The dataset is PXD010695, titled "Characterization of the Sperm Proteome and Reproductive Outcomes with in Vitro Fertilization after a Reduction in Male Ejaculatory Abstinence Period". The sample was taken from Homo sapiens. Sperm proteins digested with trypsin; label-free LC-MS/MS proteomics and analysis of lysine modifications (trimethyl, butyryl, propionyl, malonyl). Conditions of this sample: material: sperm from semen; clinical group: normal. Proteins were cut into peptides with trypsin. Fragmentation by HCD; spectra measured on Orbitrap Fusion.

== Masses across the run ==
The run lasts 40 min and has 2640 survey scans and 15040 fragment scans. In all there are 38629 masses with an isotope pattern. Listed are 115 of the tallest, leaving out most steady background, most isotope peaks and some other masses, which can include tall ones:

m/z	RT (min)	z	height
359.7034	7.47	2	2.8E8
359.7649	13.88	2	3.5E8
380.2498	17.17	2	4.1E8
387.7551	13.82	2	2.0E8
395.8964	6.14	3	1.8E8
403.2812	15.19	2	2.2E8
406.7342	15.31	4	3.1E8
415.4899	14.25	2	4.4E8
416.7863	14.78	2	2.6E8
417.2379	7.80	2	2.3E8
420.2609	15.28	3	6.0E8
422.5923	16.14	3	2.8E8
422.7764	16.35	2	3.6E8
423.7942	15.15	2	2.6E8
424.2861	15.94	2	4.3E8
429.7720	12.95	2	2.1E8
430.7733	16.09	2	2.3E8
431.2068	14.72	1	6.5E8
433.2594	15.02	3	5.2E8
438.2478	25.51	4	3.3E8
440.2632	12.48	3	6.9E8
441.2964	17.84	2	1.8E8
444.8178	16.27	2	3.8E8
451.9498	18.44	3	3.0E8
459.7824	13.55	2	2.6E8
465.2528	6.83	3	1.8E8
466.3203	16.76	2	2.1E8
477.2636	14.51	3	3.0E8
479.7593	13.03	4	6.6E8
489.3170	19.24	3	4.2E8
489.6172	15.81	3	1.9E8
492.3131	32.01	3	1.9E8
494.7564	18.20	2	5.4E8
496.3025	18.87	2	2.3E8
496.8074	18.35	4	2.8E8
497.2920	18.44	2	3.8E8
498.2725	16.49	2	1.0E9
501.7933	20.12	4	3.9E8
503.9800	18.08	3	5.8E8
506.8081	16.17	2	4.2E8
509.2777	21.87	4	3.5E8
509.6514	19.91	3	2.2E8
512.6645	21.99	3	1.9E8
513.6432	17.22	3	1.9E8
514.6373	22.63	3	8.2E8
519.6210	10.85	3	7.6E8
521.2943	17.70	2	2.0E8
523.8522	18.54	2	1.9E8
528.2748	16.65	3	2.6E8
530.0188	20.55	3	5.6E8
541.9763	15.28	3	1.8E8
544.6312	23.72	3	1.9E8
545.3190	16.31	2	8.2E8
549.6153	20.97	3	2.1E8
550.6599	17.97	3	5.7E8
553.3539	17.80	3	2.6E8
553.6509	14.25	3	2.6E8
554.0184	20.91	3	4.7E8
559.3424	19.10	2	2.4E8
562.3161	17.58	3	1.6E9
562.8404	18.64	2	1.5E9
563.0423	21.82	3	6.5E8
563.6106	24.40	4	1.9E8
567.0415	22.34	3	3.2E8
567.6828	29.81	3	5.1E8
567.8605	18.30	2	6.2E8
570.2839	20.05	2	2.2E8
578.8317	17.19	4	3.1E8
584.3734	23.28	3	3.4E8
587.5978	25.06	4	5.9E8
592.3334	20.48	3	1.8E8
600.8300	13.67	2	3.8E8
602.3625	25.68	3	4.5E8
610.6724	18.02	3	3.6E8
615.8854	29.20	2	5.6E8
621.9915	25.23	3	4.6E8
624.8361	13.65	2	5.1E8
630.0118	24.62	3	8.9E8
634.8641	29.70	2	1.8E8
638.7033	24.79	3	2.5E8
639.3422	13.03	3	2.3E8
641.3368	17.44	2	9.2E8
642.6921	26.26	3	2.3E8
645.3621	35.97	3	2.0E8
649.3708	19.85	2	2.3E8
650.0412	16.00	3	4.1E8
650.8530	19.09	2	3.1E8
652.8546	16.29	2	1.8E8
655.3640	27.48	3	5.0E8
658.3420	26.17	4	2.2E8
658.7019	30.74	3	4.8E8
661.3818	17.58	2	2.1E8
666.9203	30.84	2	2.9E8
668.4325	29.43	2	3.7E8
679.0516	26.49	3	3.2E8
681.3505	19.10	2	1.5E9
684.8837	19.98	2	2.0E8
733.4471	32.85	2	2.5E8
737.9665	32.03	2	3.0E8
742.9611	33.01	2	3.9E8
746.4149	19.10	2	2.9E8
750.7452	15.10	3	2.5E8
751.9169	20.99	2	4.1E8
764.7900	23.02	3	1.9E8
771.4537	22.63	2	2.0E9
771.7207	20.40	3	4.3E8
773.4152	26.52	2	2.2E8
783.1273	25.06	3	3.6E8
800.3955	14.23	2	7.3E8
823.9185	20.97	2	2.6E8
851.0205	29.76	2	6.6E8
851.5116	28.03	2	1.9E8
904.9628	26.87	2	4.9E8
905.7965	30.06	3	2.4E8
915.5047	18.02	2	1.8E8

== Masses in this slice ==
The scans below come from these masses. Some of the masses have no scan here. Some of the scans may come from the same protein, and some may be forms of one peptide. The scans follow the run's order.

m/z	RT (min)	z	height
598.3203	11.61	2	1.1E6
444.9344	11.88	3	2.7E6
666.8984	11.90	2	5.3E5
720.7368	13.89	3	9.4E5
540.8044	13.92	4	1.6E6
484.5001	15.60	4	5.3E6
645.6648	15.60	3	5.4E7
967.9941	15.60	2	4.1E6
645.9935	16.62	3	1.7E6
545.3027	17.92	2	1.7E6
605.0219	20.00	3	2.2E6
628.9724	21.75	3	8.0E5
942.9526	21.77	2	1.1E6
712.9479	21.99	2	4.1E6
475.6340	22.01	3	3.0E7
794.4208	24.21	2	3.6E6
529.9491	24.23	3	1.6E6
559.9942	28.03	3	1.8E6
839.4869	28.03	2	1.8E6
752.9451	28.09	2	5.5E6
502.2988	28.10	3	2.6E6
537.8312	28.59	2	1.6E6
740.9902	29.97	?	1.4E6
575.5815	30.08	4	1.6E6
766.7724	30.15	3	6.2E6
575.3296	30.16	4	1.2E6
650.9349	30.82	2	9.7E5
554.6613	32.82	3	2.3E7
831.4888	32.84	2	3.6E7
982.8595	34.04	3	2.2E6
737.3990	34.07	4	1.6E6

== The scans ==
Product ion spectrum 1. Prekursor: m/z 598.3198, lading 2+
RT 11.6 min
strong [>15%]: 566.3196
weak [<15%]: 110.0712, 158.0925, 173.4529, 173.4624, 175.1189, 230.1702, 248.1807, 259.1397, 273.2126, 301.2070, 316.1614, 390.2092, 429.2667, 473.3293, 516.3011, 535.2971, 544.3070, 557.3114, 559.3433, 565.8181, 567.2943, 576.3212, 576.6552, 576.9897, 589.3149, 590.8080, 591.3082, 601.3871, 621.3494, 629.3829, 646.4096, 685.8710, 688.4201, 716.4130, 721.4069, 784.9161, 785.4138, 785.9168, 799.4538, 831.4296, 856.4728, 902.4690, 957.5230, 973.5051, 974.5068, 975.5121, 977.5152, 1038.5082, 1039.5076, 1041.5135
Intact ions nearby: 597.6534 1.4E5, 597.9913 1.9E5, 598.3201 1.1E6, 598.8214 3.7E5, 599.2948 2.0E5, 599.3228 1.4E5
Proposed peptide: (tmt)-AQSLSM(ox)GTR (strong, 90%)
Interpreted peaks:
- y1-NH3, 158.0925
- y1, 175.1189
- cleaved tag, 230.1702
- y2-NH3, 259.1397
- a1, 273.2126
- b1, 301.2070
- y3-NH3, 316.1614
- b2, 429.2667
- b3, 516.3011
- p-CH4SO^2, 566.3196
- p-H2O^2, 589.3149
- a4, 601.3871
- b4, 629.3829
- a5, 688.4201
- b5, 716.4130
- b6-CH4SO, 799.4538
- y8-CH4SO, 831.4296
- b7-CH4SO, 856.4728
- b7-H2O, 902.4690
- b8-CH4SO, 957.5230

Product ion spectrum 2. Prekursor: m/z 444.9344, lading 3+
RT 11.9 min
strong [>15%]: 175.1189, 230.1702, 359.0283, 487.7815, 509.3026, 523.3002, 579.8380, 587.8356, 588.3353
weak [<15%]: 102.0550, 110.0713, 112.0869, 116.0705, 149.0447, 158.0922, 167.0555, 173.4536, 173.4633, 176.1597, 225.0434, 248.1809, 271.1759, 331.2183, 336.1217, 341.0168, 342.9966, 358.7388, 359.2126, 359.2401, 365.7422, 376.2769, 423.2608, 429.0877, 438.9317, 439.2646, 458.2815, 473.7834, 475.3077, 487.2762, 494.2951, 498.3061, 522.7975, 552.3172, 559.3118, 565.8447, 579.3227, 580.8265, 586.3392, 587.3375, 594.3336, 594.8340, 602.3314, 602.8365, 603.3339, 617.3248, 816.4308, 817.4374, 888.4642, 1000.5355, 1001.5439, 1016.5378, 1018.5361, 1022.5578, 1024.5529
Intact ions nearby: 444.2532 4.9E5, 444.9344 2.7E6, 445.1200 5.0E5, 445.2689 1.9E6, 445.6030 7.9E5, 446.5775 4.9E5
Proposed peptide: (tmt)-EK(tmt)EEAIR (very strong, 98%)
Interpreted peaks:
- Imm-E, 102.0550
- Imm-R-NH3, 112.0869
- y1-NH3, 158.0922
- y1, 175.1189
- cleaved tag, 230.1702
- y2-NH3, 271.1759
- a1, 331.2183
- b2^2, 358.7388
- b1, 359.2126
- y3, 359.2401
- b3^2, 423.2608
- p-H2O^3, 438.9317
- p-H2O^3 isotope, 439.2646
- b4^2, 487.7815
- b5^2, 523.3002
- b6^2, 579.8380
- y5, 617.3248

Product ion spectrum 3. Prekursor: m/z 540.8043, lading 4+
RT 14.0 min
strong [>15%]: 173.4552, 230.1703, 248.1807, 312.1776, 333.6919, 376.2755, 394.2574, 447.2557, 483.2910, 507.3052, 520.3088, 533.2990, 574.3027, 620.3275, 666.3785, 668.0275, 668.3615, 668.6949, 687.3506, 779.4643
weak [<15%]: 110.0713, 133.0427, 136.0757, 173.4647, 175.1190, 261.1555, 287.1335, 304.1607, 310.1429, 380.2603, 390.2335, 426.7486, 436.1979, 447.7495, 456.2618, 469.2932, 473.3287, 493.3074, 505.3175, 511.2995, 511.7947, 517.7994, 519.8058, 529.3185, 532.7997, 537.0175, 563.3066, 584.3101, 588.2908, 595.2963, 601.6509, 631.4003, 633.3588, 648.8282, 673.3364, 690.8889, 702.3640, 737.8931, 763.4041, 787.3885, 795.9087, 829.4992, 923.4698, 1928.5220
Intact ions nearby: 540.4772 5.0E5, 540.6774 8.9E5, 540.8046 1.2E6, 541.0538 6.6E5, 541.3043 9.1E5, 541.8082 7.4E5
Proposed peptide: (tmt)-K(tmt)AEPEPMREEEK(tmt) (very strong, 99%)
Interpreted peaks:
- cleaved tag, 230.1703
- y1, 376.2755
- b3^2, 394.2574
- y2, 505.3175
- b5^2, 507.3052
- y7^2, 574.3027
- y9^2, 687.3506
- b8-NH3^2, 690.8889
- y4, 763.4041
- y11^2, 787.3885

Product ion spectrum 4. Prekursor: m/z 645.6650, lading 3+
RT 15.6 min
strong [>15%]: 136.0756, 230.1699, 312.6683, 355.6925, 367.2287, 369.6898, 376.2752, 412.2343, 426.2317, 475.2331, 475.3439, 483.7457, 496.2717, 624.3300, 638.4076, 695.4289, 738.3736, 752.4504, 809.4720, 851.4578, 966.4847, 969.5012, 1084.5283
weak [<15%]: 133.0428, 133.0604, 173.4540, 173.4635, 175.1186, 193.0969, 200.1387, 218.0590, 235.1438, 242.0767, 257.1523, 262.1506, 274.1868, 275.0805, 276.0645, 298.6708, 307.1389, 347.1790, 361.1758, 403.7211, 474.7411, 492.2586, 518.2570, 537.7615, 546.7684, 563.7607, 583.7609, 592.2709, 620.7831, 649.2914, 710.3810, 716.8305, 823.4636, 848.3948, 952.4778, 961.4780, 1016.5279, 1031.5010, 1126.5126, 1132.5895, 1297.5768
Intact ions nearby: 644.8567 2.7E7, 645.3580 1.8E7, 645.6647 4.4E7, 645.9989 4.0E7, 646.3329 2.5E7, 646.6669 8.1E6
Proposed peptide: (tmt)-HEQNIDC(cam)GGGYVK(tmt) (very strong, 99%)
Interpreted peaks:
- Imm-C(cam), 133.0428
- Imm-Y, 136.0756
- int(C(cam)G), 218.0590
- cleaved tag, 230.1699
- int(C(cam)GG), 275.0805
- int(DC(cam)), 276.0645
- b3^2, 312.6683
- b4-NH3^2, 361.1758
- b1, 367.2287
- b4^2, 369.6898
- y1, 376.2752
- b5^2, 426.2317
- b6-H2O^2, 474.7411
- b6-NH3^2, 475.2331
- y2, 475.3439
- b6^2, 483.7457
- b2, 496.2717
- b7^2, 563.7607
- b8-NH3^2, 583.7609
- b8^2, 592.2709
- b9^2, 620.7831
- b3, 624.3300
- y3, 638.4076
- b10^2, 649.2914
- y4, 695.4289
- a4, 710.3810
- b4, 738.3736
- y5, 752.4504
- y6, 809.4720
- a5, 823.4636
- b5, 851.4578
- y7-NH3, 952.4778
- b6, 966.4847
- y7, 969.5012
- y8, 1084.5283
- b7, 1126.5126
- b10, 1297.5768

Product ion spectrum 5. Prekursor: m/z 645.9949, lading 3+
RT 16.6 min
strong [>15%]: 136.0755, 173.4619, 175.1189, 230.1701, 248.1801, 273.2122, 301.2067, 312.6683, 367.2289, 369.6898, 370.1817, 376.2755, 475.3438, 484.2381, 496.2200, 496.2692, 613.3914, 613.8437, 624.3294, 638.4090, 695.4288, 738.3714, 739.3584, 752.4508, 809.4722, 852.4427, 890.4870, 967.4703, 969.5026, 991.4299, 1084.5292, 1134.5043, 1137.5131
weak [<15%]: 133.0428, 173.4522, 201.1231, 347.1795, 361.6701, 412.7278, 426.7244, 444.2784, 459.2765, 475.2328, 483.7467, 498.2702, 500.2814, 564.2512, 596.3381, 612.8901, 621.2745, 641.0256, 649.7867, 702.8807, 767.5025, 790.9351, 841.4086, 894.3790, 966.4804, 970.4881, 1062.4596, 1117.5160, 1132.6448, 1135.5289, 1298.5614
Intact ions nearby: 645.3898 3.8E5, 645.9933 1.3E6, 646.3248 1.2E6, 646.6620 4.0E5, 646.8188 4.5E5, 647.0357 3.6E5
Compared with scan 4, the neutral mass is about 0.99 Da heavier. Recurring here: that scan's y1, y2, y3, y4, y5, y6, y7 and y8. Moved by the same mass, divided by the ion's charge: that scan's b4 to 739.3584, b4^2 to 370.1817, b5 to 852.4427, b5^2 to 426.7244, b6 to 967.4703.
Proposed peptide: (tmt)-HEQN(deam)IDC(cam)GGGYVK(tmt) (very strong, 98%)
Interpreted peaks:
- Imm-C(cam), 133.0428
- Imm-Y, 136.0755
- cleaved tag, 230.1701
- b3^2, 312.6683
- b4-NH3^2, 361.6701
- b1, 367.2289
- b4^2, 370.1817
- y1, 376.2755
- b5^2, 426.7244
- b6-H2O^2, 475.2328
- y2, 475.3438
- b6^2, 484.2381
- b2, 496.2692
- b7^2, 564.2512
- a3, 596.3381
- b9^2, 621.2745
- b3, 624.3294
- y3, 638.4090
- b10^2, 649.7867
- y4, 695.4288
- b4, 739.3584
- y5, 752.4508
- y6, 809.4722
- b5, 852.4427
- b6, 967.4703
- y7, 969.5026
- y8, 1084.5292
- b10, 1298.5614

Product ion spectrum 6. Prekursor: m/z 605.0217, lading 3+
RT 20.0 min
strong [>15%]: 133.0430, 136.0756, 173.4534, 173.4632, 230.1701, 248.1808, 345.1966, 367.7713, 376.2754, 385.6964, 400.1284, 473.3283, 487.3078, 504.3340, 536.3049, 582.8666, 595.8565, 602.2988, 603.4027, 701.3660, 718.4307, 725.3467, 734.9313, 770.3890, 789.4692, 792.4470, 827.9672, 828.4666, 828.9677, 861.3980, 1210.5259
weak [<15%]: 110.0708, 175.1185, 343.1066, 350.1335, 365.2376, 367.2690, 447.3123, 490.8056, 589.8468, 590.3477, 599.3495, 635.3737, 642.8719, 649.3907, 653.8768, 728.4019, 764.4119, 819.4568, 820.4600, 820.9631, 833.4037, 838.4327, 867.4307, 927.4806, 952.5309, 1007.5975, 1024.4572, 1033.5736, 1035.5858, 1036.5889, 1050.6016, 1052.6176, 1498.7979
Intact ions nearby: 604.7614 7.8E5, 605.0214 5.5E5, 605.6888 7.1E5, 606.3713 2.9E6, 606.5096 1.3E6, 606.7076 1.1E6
Proposed peptide: (tmt)-DAIK(tmt)YEQMK(tmt) (very strong, 99%)
Interpreted peaks:
- Imm-Y, 136.0756
- cleaved tag, 230.1701
- b1, 345.1966
- y1, 376.2754
- b6^2, 589.8468
- b6^2 isotope, 590.3477
- p-NH3^3, 599.3495
- y3, 635.3737
- y6^2, 642.8719
- b7^2, 653.8768
- y8^2, 734.9313
- y4, 764.4119
- y5, 927.4806

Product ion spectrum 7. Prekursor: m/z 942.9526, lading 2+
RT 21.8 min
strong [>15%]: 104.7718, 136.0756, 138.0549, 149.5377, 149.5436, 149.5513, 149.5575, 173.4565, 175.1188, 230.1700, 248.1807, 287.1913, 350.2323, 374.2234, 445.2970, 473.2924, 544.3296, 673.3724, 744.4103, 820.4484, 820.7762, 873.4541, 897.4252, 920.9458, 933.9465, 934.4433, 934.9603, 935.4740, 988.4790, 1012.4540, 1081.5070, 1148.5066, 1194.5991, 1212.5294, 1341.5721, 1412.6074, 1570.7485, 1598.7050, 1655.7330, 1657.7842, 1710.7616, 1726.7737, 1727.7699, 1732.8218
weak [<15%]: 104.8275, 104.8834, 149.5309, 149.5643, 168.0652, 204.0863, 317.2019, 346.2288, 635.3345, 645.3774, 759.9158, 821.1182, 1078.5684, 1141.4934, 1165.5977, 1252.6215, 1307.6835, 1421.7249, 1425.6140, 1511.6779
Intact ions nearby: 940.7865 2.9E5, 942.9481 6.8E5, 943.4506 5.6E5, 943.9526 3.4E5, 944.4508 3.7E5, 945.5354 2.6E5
Proposed peptide: (tmt)-GSVAEAEDC(cam)YNTALR (very strong, 99%)
Interpreted peaks:
- Imm-Y, 136.0756
- y1, 175.1188
- cleaved tag, 230.1700
- b1, 287.1913
- a2, 346.2288
- b2, 374.2234
- a3, 445.2970
- b3, 473.2924
- b4, 544.3296
- a5, 645.3774
- b5, 673.3724
- b6, 744.4103
- b7, 873.4541
- y7, 897.4252
- p-H2O^2, 933.9465
- p-NH3^2, 934.4433
- b8, 988.4790
- y8, 1012.4540
- y9, 1141.4934
- b9, 1148.5066
- y10, 1212.5294
- y11, 1341.5721
- y12, 1412.6074
- b11, 1425.6140
- y13, 1511.6779
- y14, 1598.7050

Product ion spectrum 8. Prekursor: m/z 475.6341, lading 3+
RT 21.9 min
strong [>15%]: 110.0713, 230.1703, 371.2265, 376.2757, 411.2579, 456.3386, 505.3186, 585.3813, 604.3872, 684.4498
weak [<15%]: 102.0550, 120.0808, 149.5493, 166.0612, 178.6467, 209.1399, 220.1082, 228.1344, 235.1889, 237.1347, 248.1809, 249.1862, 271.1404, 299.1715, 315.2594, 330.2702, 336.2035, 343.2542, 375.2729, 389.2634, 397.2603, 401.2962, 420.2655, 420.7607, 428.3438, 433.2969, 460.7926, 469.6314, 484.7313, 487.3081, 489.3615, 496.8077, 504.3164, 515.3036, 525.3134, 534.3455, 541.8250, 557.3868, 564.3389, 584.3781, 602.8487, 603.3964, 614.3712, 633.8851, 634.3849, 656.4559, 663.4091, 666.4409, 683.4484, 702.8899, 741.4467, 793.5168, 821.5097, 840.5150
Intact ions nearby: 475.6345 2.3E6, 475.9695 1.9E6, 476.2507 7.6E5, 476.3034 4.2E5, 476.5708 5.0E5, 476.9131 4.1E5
Proposed peptide: (tmt)-IIEVHVEK(tmt) (very strong, 99%)
Interpreted peaks:
- Imm-E, 102.0550
- Imm-H, 110.0713
- int(VH-CO), 209.1399
- cleaved tag, 230.1703
- int(VH), 237.1347
- a1, 315.2594
- int(VHV), 336.2035
- b1, 343.2542
- y4^2, 371.2265
- y1, 376.2757
- b5^2, 411.2579
- y5^2, 420.7607
- a2, 428.3438
- b2, 456.3386
- b6^2, 460.7926
- p-H2O^3, 469.6314
- y2-H2O, 487.3081
- y2, 505.3186
- b7^2, 525.3134
- y7^2, 541.8250
- a3, 557.3868
- b3, 585.3813
- y3, 604.3872
- a4, 656.4559
- b4-H2O, 666.4409
- b4, 684.4498
- y4, 741.4467
- a5, 793.5168
- b5, 821.5097
- y5, 840.5150

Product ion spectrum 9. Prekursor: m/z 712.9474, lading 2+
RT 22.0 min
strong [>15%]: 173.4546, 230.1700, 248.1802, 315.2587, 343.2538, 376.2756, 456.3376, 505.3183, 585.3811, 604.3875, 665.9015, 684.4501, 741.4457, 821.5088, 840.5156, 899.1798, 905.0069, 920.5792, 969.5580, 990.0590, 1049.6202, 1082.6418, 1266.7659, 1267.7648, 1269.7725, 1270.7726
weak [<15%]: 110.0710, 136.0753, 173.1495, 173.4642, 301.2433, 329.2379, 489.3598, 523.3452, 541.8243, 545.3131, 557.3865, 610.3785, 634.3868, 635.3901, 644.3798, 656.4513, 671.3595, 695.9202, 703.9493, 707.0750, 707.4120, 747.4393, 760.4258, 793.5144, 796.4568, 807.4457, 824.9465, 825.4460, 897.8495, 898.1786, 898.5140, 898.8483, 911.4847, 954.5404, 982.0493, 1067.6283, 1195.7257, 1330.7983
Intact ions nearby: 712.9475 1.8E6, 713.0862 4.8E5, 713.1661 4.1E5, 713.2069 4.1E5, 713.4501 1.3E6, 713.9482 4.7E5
Same neutral mass as scan 8, at another charge and at about the same time. The peaks in common include that scan's b4, b5, y1, y2, y3, y4, y5 and y7^2.
Proposed peptide: (tmt)-IIEVHVEK(tmt) (very strong, 99%)
Interpreted peaks:
- Imm-H, 110.0710
- cleaved tag, 230.1700
- a1, 315.2587
- b1, 343.2538
- y1, 376.2756
- b2, 456.3376
- y2, 505.3183
- y7^2, 541.8243
- a3, 557.3865
- b3, 585.3811
- y3, 604.3875
- a4, 656.4513
- b4, 684.4501
- p-H2O^2, 703.9493
- y4, 741.4457
- a5, 793.5144
- b5, 821.5088
- y5, 840.5156
- b6, 920.5792
- y6, 969.5580
- b7, 1049.6202
- y7, 1082.6418

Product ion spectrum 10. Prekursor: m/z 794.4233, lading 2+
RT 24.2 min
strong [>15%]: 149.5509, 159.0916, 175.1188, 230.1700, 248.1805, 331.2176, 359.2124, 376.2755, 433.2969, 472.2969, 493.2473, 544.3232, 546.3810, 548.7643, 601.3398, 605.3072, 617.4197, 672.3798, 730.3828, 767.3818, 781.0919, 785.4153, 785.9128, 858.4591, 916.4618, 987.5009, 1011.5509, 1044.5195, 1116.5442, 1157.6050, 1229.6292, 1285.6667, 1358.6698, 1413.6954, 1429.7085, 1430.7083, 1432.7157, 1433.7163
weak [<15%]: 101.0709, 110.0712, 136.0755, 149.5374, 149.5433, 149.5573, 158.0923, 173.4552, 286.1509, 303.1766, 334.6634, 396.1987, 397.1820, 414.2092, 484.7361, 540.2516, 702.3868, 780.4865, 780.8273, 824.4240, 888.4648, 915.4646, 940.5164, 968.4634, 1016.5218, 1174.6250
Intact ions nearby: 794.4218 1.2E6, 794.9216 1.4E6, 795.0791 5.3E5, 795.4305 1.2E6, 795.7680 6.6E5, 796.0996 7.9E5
Proposed peptide: (tmt)-ELEEWQLQQR (very strong, 99%)
Interpreted peaks:
- Imm-Q, 101.0709
- y1-NH3, 158.0923
- Imm-W, 159.0916
- y1, 175.1188
- cleaved tag, 230.1700
- y2-NH3, 286.1509
- y2, 303.1766
- a1, 331.2176
- b1, 359.2124
- y3-NH3, 414.2092
- b2, 472.2969
- y4, 544.3232
- b3, 601.3398
- y5, 672.3798
- a4, 702.3868
- b4, 730.3828
- p-H2O^2, 785.4153
- p-NH3^2, 785.9128
- y6, 858.4591
- a5, 888.4648
- b5, 916.4618
- y7, 987.5009
- a6, 1016.5218
- b6, 1044.5195
- y8, 1116.5442
- b7, 1157.6050
- y9, 1229.6292
- b8, 1285.6667

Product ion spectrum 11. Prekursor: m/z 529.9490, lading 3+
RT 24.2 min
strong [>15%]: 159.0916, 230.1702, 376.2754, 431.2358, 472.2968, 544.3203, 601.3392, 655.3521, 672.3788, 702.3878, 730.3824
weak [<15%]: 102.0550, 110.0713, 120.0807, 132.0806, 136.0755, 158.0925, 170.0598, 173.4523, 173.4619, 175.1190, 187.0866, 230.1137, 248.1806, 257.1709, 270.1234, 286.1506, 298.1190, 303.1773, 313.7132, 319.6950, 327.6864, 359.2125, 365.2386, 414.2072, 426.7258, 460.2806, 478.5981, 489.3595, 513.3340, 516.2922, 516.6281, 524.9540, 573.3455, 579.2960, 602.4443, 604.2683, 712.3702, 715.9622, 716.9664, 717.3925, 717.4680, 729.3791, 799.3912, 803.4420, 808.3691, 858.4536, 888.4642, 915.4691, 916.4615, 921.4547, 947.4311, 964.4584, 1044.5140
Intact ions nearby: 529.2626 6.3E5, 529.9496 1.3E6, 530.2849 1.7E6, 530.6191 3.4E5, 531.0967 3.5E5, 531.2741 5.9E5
Same neutral mass as scan 10, at another charge and at about the same time. Recurring here: scan 10's b4, b5, b6, y1, y2, y4, y5 and y6.
Proposed peptide: (tmt)-ELEEWQLQQR (very strong, 99%)
Interpreted peaks:
- Imm-E, 102.0550
- y1-NH3, 158.0925
- Imm-W, 159.0916
- y1, 175.1190
- cleaved tag, 230.1702
- y2-NH3, 286.1506
- y2, 303.1773
- b1, 359.2125
- y3-NH3, 414.2072
- y3, 431.2358
- b2, 472.2968
- y4, 544.3203
- a3, 573.3455
- b3, 601.3392
- y5-NH3, 655.3521
- y5, 672.3788
- a4, 702.3878
- b4-H2O, 712.3702
- b4, 730.3824
- y6, 858.4536
- a5, 888.4642
- b5, 916.4615
- b6, 1044.5140

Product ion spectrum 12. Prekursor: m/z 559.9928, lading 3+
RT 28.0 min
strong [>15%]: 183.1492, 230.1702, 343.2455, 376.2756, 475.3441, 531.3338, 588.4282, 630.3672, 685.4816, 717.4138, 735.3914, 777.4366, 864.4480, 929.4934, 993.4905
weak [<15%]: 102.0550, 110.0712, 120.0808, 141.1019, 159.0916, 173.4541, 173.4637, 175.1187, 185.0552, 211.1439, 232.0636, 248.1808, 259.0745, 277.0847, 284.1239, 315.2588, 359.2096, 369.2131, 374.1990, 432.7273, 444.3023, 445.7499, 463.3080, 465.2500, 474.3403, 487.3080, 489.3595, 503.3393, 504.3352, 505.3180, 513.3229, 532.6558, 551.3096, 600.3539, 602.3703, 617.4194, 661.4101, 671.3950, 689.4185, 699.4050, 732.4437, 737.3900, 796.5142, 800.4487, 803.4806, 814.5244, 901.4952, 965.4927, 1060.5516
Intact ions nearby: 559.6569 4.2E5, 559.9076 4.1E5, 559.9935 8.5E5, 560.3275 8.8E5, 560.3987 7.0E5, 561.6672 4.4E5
Proposed peptide: (tmt)-ITSWM(ox)EPIVK(tmt) (very strong, 99%)
Interpreted peaks:
- Imm-E, 102.0550
- Imm-W, 159.0916
- int(PI-CO), 183.1492
- int(PI), 211.1439
- cleaved tag, 230.1702
- int(M(ox)E-H2O), 259.0745
- int(M(ox)E), 277.0847
- a1, 315.2588
- y4^2, 343.2455
- y1, 376.2756
- b2, 444.3023
- y2, 475.3441
- a3, 503.3393
- b3-H2O, 513.3229
- b3, 531.3338
- y3, 588.4282
- y4, 685.4816
- a4, 689.4185
- b4-H2O, 699.4050
- b4, 717.4138
- y5-H2O, 796.5142
- b5-CH4SO, 800.4487
- y5, 814.5244
- b5, 864.4480
- b6-CH4SO, 929.4934
- a6, 965.4927
- b6, 993.4905

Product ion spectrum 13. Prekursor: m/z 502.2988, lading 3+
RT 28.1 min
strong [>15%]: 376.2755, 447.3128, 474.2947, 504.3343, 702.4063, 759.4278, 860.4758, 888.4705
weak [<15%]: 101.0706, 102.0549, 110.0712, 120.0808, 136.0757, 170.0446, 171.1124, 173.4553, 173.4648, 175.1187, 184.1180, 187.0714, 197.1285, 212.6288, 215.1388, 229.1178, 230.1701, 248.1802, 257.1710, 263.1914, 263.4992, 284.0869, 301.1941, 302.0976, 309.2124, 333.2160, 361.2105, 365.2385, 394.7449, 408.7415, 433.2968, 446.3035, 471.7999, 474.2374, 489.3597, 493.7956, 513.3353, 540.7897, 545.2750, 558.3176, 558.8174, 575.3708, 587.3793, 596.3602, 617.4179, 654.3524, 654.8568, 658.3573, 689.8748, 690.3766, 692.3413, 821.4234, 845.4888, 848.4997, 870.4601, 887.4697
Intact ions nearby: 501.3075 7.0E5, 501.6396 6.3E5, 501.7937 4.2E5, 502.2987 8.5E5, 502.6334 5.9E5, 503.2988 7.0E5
Proposed peptide: (tmt)-MLLDGEIGAK(tmt) (very strong, 99%)
Interpreted peaks:
- Imm-E, 102.0549
- int(IG), 171.1124
- int(GE), 187.0714
- int(LD), 229.1178
- cleaved tag, 230.1701
- int(DGE-H2O), 284.0869
- int(DGE), 302.0976
- y4^2, 309.2124
- a1, 333.2160
- b1, 361.2105
- y1, 376.2755
- a2, 446.3035
- y2, 447.3128
- b2, 474.2947
- y3, 504.3343
- b3, 587.3793
- y4, 617.4179
- b4, 702.4063
- b5, 759.4278
- a6, 860.4758
- b6-H2O, 870.4601
- b6, 888.4705

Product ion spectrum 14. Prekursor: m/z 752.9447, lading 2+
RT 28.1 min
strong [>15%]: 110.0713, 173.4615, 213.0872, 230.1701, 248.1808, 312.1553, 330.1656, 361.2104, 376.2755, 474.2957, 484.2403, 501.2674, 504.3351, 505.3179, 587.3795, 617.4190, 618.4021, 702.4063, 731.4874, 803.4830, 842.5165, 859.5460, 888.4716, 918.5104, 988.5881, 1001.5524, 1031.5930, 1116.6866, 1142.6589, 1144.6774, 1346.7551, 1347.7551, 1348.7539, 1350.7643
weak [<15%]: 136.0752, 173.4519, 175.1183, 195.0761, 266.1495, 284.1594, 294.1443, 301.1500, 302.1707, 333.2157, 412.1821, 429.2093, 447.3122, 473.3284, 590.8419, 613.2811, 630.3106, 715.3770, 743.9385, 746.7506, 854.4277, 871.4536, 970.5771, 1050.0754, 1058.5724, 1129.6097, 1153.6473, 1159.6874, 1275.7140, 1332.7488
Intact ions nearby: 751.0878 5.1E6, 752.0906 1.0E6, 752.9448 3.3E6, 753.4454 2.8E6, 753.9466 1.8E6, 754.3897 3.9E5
The same neutral mass as scan 13, in a different charge state and at about the same time. Shared peaks include that scan's b2, b3, b4, b6, y1, y2, y3 and y4.
Proposed peptide: (tmt)-MLLDGEIGAK(tmt) (very strong, 99%)
Interpreted peaks:
- cleaved tag, 230.1701
- a1, 333.2157
- b1, 361.2104
- y1, 376.2755
- y2, 447.3122
- b2, 474.2957
- y3, 504.3351
- b3, 587.3795
- y4, 617.4190
- b4, 702.4063
- p-H2O^2, 743.9385
- y6, 803.4830
- b6, 888.4716
- y7, 918.5104
- b7, 1001.5524
- y8, 1031.5930
- b8, 1058.5724
- b9, 1129.6097
- y9, 1144.6774

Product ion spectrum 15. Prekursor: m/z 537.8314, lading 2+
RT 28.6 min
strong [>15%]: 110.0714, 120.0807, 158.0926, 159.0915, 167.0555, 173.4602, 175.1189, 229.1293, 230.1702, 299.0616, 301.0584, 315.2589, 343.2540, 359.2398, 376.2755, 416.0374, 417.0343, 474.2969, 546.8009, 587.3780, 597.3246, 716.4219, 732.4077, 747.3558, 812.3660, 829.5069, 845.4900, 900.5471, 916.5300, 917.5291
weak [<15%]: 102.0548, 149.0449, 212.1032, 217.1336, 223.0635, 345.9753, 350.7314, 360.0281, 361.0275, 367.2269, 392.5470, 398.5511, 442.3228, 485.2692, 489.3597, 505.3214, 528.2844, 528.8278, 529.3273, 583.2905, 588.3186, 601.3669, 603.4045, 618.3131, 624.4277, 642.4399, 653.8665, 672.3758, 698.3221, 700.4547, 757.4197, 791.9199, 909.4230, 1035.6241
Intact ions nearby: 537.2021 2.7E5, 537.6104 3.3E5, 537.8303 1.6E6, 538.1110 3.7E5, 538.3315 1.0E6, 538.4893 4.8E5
Proposed peptide: (tmt)-IMLELAR (very strong, 99%)
Interpreted peaks:
- Imm-E, 102.0548
- y1-NH3, 158.0926
- y1, 175.1189
- y2-NH3, 229.1293
- cleaved tag, 230.1702
- a1, 315.2589
- b1, 343.2540
- y3, 359.2398
- b2, 474.2969
- p-H2O^2, 528.8278
- p-H2O^2 isotope, 529.3273
- b3, 587.3780
- y5, 601.3669
- b4, 716.4219
- y6, 732.4077
- b5, 829.5069
- b6, 900.5471

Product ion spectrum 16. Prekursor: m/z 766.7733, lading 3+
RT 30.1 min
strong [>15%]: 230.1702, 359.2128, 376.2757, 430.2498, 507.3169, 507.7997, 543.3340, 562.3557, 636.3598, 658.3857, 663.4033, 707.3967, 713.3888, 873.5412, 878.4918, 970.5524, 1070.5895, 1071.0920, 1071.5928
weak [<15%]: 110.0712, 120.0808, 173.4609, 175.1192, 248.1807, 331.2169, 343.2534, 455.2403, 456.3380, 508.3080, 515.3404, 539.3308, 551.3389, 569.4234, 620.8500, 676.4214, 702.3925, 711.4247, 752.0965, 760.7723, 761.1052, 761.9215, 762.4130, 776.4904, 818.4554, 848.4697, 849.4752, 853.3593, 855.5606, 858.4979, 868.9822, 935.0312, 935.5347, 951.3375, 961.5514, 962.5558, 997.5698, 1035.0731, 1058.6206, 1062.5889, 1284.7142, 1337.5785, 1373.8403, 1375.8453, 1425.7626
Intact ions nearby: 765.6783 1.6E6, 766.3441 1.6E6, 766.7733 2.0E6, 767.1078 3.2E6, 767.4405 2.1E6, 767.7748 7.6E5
Proposed peptide: (tmt)-EALPAFRPEANPLTWK(tmt) (very strong, 99%)
Interpreted peaks:
- Imm-F, 120.0808
- cleaved tag, 230.1702
- a1, 331.2169
- b1, 359.2128
- y1, 376.2757
- b2, 430.2498
- b7^2, 507.7997
- a3, 515.3404
- b3, 543.3340
- y2, 562.3557
- b9^2, 620.8500
- y3, 663.4033
- b5, 711.4247
- b11^2, 713.3888
- p-H2O^3, 760.7723
- p-H2O^3 isotope, 761.1052
- b12^2, 761.9215
- y4, 776.4904
- b13^2, 818.4554
- b6, 858.4979
- b14^2, 868.9822
- y5, 873.5412
- y13^2, 878.4918
- y14^2, 935.0312
- y14^2 isotope, 935.5347
- y15-H2O^2, 961.5514
- y15^2, 970.5524
- b7-NH3, 997.5698
- y7, 1058.6206
- y9, 1284.7142
- b11, 1425.7626

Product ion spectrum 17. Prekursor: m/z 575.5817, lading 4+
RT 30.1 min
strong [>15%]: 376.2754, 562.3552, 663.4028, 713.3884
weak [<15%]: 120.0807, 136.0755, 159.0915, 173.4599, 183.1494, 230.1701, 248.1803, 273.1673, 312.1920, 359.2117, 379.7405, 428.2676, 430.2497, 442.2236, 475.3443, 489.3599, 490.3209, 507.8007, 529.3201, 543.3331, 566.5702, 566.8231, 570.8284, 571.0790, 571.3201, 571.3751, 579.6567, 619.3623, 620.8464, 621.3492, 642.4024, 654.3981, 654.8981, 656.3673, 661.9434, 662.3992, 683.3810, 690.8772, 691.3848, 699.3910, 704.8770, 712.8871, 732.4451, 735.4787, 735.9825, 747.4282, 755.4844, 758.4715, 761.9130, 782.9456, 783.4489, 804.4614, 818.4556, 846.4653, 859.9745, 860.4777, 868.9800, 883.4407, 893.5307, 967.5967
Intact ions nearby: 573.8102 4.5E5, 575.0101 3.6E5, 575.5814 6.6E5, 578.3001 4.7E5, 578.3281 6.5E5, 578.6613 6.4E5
Proposed peptide: (tmt)-EALPAFRPEANPLTWK(tmt) selected as M+1 (very strong, 99%)
Interpreted peaks:
- Imm-F, 120.0807
- Imm-W, 159.0915
- cleaved tag, 230.1701
- y2-NH3^2, 273.1673
- int(PLT), 312.1920
- b1, 359.2117
- y1, 376.2754
- y4-H2O^2, 379.7405
- y5-H2O^2, 428.2676
- b2, 430.2497
- b7^2, 507.8007
- b3, 543.3331
- y2, 562.3552
- p-H2O^4, 570.8284
- p-NH3^4, 571.0790
- b9^2, 620.8464
- b9^2 isotope, 621.3492
- b10^2, 656.3673
- y3, 663.4028
- b11-NH3^2, 704.8770
- b11^2, 713.3884
- y4-H2O, 758.4715
- b12^2, 761.9130
- b13^2, 818.4556
- b14-H2O^2, 859.9745
- b14-H2O^2 isotope, 860.4777
- b14^2, 868.9800

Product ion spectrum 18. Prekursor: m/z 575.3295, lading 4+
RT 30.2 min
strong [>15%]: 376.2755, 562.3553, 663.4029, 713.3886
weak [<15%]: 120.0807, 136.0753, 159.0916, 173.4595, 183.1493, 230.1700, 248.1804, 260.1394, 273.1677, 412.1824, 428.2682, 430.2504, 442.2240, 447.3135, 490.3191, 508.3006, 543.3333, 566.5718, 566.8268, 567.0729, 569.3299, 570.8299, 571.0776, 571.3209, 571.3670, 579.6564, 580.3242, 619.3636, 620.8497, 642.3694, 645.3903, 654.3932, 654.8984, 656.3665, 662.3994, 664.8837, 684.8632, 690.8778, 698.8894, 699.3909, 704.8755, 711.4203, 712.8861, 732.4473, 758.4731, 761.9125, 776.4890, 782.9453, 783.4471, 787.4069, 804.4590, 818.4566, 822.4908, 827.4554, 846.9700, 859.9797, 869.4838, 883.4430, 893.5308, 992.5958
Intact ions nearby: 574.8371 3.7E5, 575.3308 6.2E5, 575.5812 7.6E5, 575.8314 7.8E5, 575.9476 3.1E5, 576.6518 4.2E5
The same neutral mass as scan 16, at another charge and at about the same time. The peaks in common include scan 16's b9^2, b11^2, b12^2, b13^2, y1, y2, y3 and y4.
Proposed peptide: (tmt)-EALPAFRPEANPLTWK(tmt) (very strong, 99%)
Interpreted peaks:
- Imm-F, 120.0807
- Imm-W, 159.0916
- cleaved tag, 230.1700
- y2-NH3^2, 273.1677
- y1, 376.2755
- int(PEAN), 412.1824
- y5-H2O^2, 428.2682
- b2, 430.2504
- b3, 543.3333
- y2, 562.3553
- p-H2O^4, 570.8299
- p-NH3^4, 571.0776
- b9^2, 620.8497
- y3-H2O, 645.3903
- b10^2, 656.3665
- y3, 663.4029
- b11-NH3^2, 704.8755
- b5, 711.4203
- b11^2, 713.3886
- y4-H2O, 758.4731
- b12^2, 761.9125
- y4, 776.4890
- b13^2, 818.4566
- b14-H2O^2, 859.9797
- y13-H2O^2, 869.4838

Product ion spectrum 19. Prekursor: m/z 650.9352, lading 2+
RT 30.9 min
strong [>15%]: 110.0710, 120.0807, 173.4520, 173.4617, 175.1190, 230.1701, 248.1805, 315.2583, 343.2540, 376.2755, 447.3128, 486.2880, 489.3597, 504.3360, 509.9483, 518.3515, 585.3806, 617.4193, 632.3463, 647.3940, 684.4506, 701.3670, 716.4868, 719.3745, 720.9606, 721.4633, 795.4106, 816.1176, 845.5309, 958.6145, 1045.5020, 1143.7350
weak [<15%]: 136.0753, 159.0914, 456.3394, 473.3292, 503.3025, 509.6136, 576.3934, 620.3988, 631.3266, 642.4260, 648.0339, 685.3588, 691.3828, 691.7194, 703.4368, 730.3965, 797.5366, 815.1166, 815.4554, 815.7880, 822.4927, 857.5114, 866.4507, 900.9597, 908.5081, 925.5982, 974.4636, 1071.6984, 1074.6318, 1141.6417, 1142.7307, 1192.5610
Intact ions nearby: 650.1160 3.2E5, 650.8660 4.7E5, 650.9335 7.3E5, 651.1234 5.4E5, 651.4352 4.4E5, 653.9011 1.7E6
Proposed peptide: (tmt)-ILEVLQK(tmt) (very weak, 35%); or (tmt)-IIEVLQK(tmt) (very weak, 30%); or (tmt)-ILEVIQK(tmt) (very weak, 30%)
The I/L forms fit the peaks equally well.
Interpreted peaks, assuming the first:
- cleaved tag, 230.1701
- a1, 315.2583
- b1, 343.2540
- y1, 376.2755
- b2, 456.3394
- y2, 504.3360
- b3, 585.3806
- y3, 617.4193
- p-NH3^2, 642.4260
- b4, 684.4506
- y4, 716.4868
- b5, 797.5366
- y5, 845.5309
- b6, 925.5982
- y6, 958.6145

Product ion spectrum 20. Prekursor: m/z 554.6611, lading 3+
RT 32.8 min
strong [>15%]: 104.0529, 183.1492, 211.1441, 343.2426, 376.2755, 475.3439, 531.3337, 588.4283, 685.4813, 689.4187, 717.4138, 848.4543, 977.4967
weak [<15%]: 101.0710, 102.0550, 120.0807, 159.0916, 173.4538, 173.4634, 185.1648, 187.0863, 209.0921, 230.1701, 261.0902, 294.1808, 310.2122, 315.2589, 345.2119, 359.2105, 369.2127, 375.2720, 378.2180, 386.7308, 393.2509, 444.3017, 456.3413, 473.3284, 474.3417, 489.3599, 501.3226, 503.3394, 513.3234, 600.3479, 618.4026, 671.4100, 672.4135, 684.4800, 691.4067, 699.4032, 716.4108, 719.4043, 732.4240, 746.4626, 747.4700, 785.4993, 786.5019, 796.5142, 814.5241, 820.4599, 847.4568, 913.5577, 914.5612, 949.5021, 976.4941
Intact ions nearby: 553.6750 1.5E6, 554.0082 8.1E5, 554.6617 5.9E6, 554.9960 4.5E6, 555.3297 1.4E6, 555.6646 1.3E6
Relative to scan 12, the neutral mass is about 16.00 Da lighter. The peaks in common include that scan's b3, b4, y1, y2, y3, y4, y4^2 and y5. Moved by the same mass: that scan's b5 to 848.4543, b6 to 977.4967.
Proposed peptide: (tmt)-ITSWMEPIVK(tmt) (very strong, 99%)
Interpreted peaks:
- Imm-E, 102.0550
- Imm-M, 104.0529
- Imm-W, 159.0916
- int(PI-CO), 183.1492
- int(PI), 211.1441
- cleaved tag, 230.1701
- int(ME), 261.0902
- int(PIV), 310.2122
- a1, 315.2589
- y4^2, 343.2426
- y1, 376.2755
- b2, 444.3017
- y2, 475.3439
- a3, 503.3394
- b3-H2O, 513.3234
- b3, 531.3337
- y3, 588.4283
- y4, 685.4813
- a4, 689.4187
- b4-H2O, 699.4032
- b4, 717.4138
- y5-H2O, 796.5142
- y5, 814.5241
- a5, 820.4599
- b5, 848.4543
- a6, 949.5021
- b6, 977.4967

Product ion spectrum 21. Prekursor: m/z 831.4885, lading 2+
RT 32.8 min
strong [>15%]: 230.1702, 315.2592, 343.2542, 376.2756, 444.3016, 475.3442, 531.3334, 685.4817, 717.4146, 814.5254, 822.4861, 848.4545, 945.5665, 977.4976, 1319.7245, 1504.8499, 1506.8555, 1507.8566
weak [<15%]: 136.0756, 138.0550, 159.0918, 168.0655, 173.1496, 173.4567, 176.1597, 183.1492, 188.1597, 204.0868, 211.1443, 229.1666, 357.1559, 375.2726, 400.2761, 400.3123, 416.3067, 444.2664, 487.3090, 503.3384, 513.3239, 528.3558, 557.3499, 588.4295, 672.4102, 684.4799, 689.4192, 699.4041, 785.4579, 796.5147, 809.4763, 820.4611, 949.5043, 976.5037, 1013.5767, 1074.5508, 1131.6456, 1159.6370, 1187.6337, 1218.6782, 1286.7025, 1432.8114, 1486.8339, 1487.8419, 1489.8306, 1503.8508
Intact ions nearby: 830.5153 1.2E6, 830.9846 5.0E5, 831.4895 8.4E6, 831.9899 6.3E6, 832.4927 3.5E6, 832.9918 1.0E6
The same neutral mass as scan 20, in a different charge state and at about the same time. Recurring here: scan 20's b4, b5, b6, y1, y2, y3, y4 and y5.
Proposed peptide: (tmt)-ITSWMEPIVK(tmt) (very strong, 99%)
Interpreted peaks:
- Imm-W, 159.0918
- int(PI-CO), 183.1492
- int(PI), 211.1443
- cleaved tag, 230.1702
- a1, 315.2592
- b1, 343.2542
- y1, 376.2756
- a2, 416.3067
- b2, 444.3016
- y2, 475.3442
- a3, 503.3384
- b3-H2O, 513.3239
- b3, 531.3334
- y3, 588.4295
- y4, 685.4817
- a4, 689.4192
- b4-H2O, 699.4041
- b4, 717.4146
- y5-H2O, 796.5147
- y5, 814.5254
- a5, 820.4611
- p-H2O^2, 822.4861
- b5, 848.4545
- y6, 945.5665
- a6, 949.5043
- b6, 977.4976
- b7, 1074.5508
- y7, 1131.6456
- a8, 1159.6370
- b8, 1187.6337
- y8, 1218.6782
- b9, 1286.7025
- y9, 1319.7245

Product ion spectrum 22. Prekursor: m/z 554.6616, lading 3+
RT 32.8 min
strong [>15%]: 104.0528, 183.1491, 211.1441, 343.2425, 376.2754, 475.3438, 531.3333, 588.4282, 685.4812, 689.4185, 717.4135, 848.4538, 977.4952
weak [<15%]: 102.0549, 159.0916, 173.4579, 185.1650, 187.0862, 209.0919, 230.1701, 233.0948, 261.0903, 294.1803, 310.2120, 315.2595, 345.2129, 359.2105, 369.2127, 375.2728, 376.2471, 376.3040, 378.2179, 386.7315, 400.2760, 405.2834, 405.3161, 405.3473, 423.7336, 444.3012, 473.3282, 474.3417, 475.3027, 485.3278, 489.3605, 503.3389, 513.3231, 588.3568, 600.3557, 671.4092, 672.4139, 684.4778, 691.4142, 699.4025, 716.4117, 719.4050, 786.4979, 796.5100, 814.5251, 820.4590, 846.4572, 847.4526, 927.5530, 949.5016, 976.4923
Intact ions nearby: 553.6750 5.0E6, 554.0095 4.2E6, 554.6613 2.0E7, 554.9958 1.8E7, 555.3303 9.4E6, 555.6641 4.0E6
The same neutral mass as scan 21, at another charge and at about the same time. The peaks in common include scan 21's b4, b5, b6, y1, y2, y3, y4 and y5.
Proposed peptide: (tmt)-ITSWMEPIVK(tmt) (very strong, 99%)
Interpreted peaks:
- Imm-E, 102.0549
- Imm-M, 104.0528
- Imm-W, 159.0916
- int(PI-CO), 183.1491
- int(PI), 211.1441
- cleaved tag, 230.1701
- int(ME-CO), 233.0948
- int(ME), 261.0903
- int(PIV), 310.2120
- a1, 315.2595
- y4^2, 343.2425
- y1, 376.2754
- b2, 444.3012
- y2, 475.3438
- a3, 503.3389
- b3-H2O, 513.3231
- b3, 531.3333
- y3, 588.4282
- y4, 685.4812
- a4, 689.4185
- b4-H2O, 699.4025
- b4, 717.4135
- y5-H2O, 796.5100
- y5, 814.5251
- a5, 820.4590
- b5, 848.4538
- y6-H2O, 927.5530
- a6, 949.5016
- b6, 977.4952

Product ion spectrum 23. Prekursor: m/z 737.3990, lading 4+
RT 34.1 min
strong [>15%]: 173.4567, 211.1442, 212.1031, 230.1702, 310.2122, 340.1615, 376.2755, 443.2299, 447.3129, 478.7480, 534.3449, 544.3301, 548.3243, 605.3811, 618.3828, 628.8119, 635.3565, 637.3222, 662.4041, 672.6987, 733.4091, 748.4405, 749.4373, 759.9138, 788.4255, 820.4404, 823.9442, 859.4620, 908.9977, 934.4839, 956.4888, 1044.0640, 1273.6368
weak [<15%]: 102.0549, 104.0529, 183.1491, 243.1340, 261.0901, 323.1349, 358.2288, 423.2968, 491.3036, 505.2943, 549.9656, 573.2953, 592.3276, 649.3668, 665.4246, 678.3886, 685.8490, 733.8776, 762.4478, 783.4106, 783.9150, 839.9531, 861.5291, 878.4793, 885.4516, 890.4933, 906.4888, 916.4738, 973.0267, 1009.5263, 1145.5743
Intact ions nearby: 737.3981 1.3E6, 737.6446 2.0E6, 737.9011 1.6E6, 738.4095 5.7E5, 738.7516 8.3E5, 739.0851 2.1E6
Proposed peptide: (tmt)-QFIDSNPNQPLVILEMESGASAK(tmt) (very strong, 99%)
Interpreted peaks:
- Imm-E, 102.0549
- Imm-M, 104.0529
- int(PL-CO), 183.1491
- int(PL), 211.1442
- int(NP), 212.1031
- cleaved tag, 230.1702
- int(LE), 243.1340
- int(EM), 261.0901
- int(PLV), 310.2122
- int(PNQ), 340.1615
- b1, 358.2288
- y1, 376.2755
- int(PLVI), 423.2968
- y2, 447.3129
- b2, 505.2943
- y3, 534.3449
- y4, 605.3811
- b3, 618.3828
- int(PNQPLV), 649.3668
- y5, 662.4041
- int(PLVILE), 665.4246
- b4, 733.4091
- y6, 749.4373
- b5, 820.4404
- y7, 878.4793
- a6, 906.4888
- b6-H2O, 916.4738
- b6, 934.4839
- y8, 1009.5263
- b8, 1145.5743
- b9, 1273.6368

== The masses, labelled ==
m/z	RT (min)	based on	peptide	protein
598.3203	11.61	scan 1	(tmt)-AQSLSM(ox)GTR	AASS
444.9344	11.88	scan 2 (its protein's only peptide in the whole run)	(tmt)-EK(tmt)EEAIR	EPS15L1 (rests on one peptide)
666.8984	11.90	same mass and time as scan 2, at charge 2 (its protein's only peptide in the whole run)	(tmt)-EK(tmt)EEAIR	EPS15L1 (rests on one peptide)
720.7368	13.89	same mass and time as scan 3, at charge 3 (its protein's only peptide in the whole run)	(tmt)-K(tmt)AEPEPMREEEK(tmt)	SUGP2 (rests on one peptide)
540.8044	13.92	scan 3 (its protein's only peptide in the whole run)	(tmt)-K(tmt)AEPEPMREEEK(tmt)	SUGP2 (rests on one peptide)
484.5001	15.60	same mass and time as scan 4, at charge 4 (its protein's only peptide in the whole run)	(tmt)-HEQNIDC(cam)GGGYVK(tmt)	CALR (rests on one peptide)
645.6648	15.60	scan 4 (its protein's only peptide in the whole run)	(tmt)-HEQNIDC(cam)GGGYVK(tmt)	CALR (rests on one peptide)
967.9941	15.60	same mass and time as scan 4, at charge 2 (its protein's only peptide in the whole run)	(tmt)-HEQNIDC(cam)GGGYVK(tmt)	CALR (rests on one peptide)
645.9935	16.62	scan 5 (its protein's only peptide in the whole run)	(tmt)-HEQN(deam)IDC(cam)GGGYVK(tmt)	CALR (rests on one peptide)
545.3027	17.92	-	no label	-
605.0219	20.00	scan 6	(tmt)-DAIK(tmt)YEQMK(tmt)	MNS1
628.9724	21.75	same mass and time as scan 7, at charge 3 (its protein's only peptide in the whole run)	(tmt)-GSVAEAEDC(cam)YNTALR	OGT (rests on one peptide)
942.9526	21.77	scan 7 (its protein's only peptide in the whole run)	(tmt)-GSVAEAEDC(cam)YNTALR	OGT (rests on one peptide)
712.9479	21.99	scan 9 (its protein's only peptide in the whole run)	(tmt)-IIEVHVEK(tmt)	DNAJA4 (rests on one peptide)
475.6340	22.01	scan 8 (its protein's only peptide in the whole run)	(tmt)-IIEVHVEK(tmt)	DNAJA4 (rests on one peptide)
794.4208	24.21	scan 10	(tmt)-ELEEWQLQQR	MNS1
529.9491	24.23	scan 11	(tmt)-ELEEWQLQQR	MNS1
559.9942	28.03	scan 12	(tmt)-ITSWM(ox)EPIVK(tmt)	PEBP4
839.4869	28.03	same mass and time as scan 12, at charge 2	(tmt)-ITSWM(ox)EPIVK(tmt)	PEBP4
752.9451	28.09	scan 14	(tmt)-MLLDGEIGAK(tmt)	AASS
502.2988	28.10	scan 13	(tmt)-MLLDGEIGAK(tmt)	AASS
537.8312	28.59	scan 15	(tmt)-IMLELAR	TTC21B
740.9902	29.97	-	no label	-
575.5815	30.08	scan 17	(tmt)-EALPAFRPEANPLTWK(tmt) selected as M+1	AASS
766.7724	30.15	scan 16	(tmt)-EALPAFRPEANPLTWK(tmt)	AASS
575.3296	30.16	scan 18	(tmt)-EALPAFRPEANPLTWK(tmt)	AASS
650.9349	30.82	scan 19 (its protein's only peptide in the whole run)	(tmt)-ILEVLQK(tmt) (I or L uncertain)	MCEMP1 (or a close relative) (rests on one peptide)
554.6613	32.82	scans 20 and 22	(tmt)-ITSWMEPIVK(tmt)	PEBP4
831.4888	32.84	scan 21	(tmt)-ITSWMEPIVK(tmt)	PEBP4
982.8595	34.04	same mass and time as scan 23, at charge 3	(tmt)-QFIDSNPNQPLVILEMESGASAK(tmt)	AARS1
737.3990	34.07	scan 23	(tmt)-QFIDSNPNQPLVILEMESGASAK(tmt)	AARS1

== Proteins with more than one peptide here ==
- Scans 1, 13, 14, 16, 17 and 18: 3 peptides of Alpha-aminoadipic semialdehyde synthase, mitochondrial (AASS, Q9UDR5). These scans cover residues 472-480, 746-761 and 884-893 of its 926 residues.
- Scans 6, 10 and 11: 2 peptides of Meiosis-specific nuclear structural protein 1 (MNS1, Q8NEH6). These scans cover residues 145-153 and 426-435 of its 495 residues.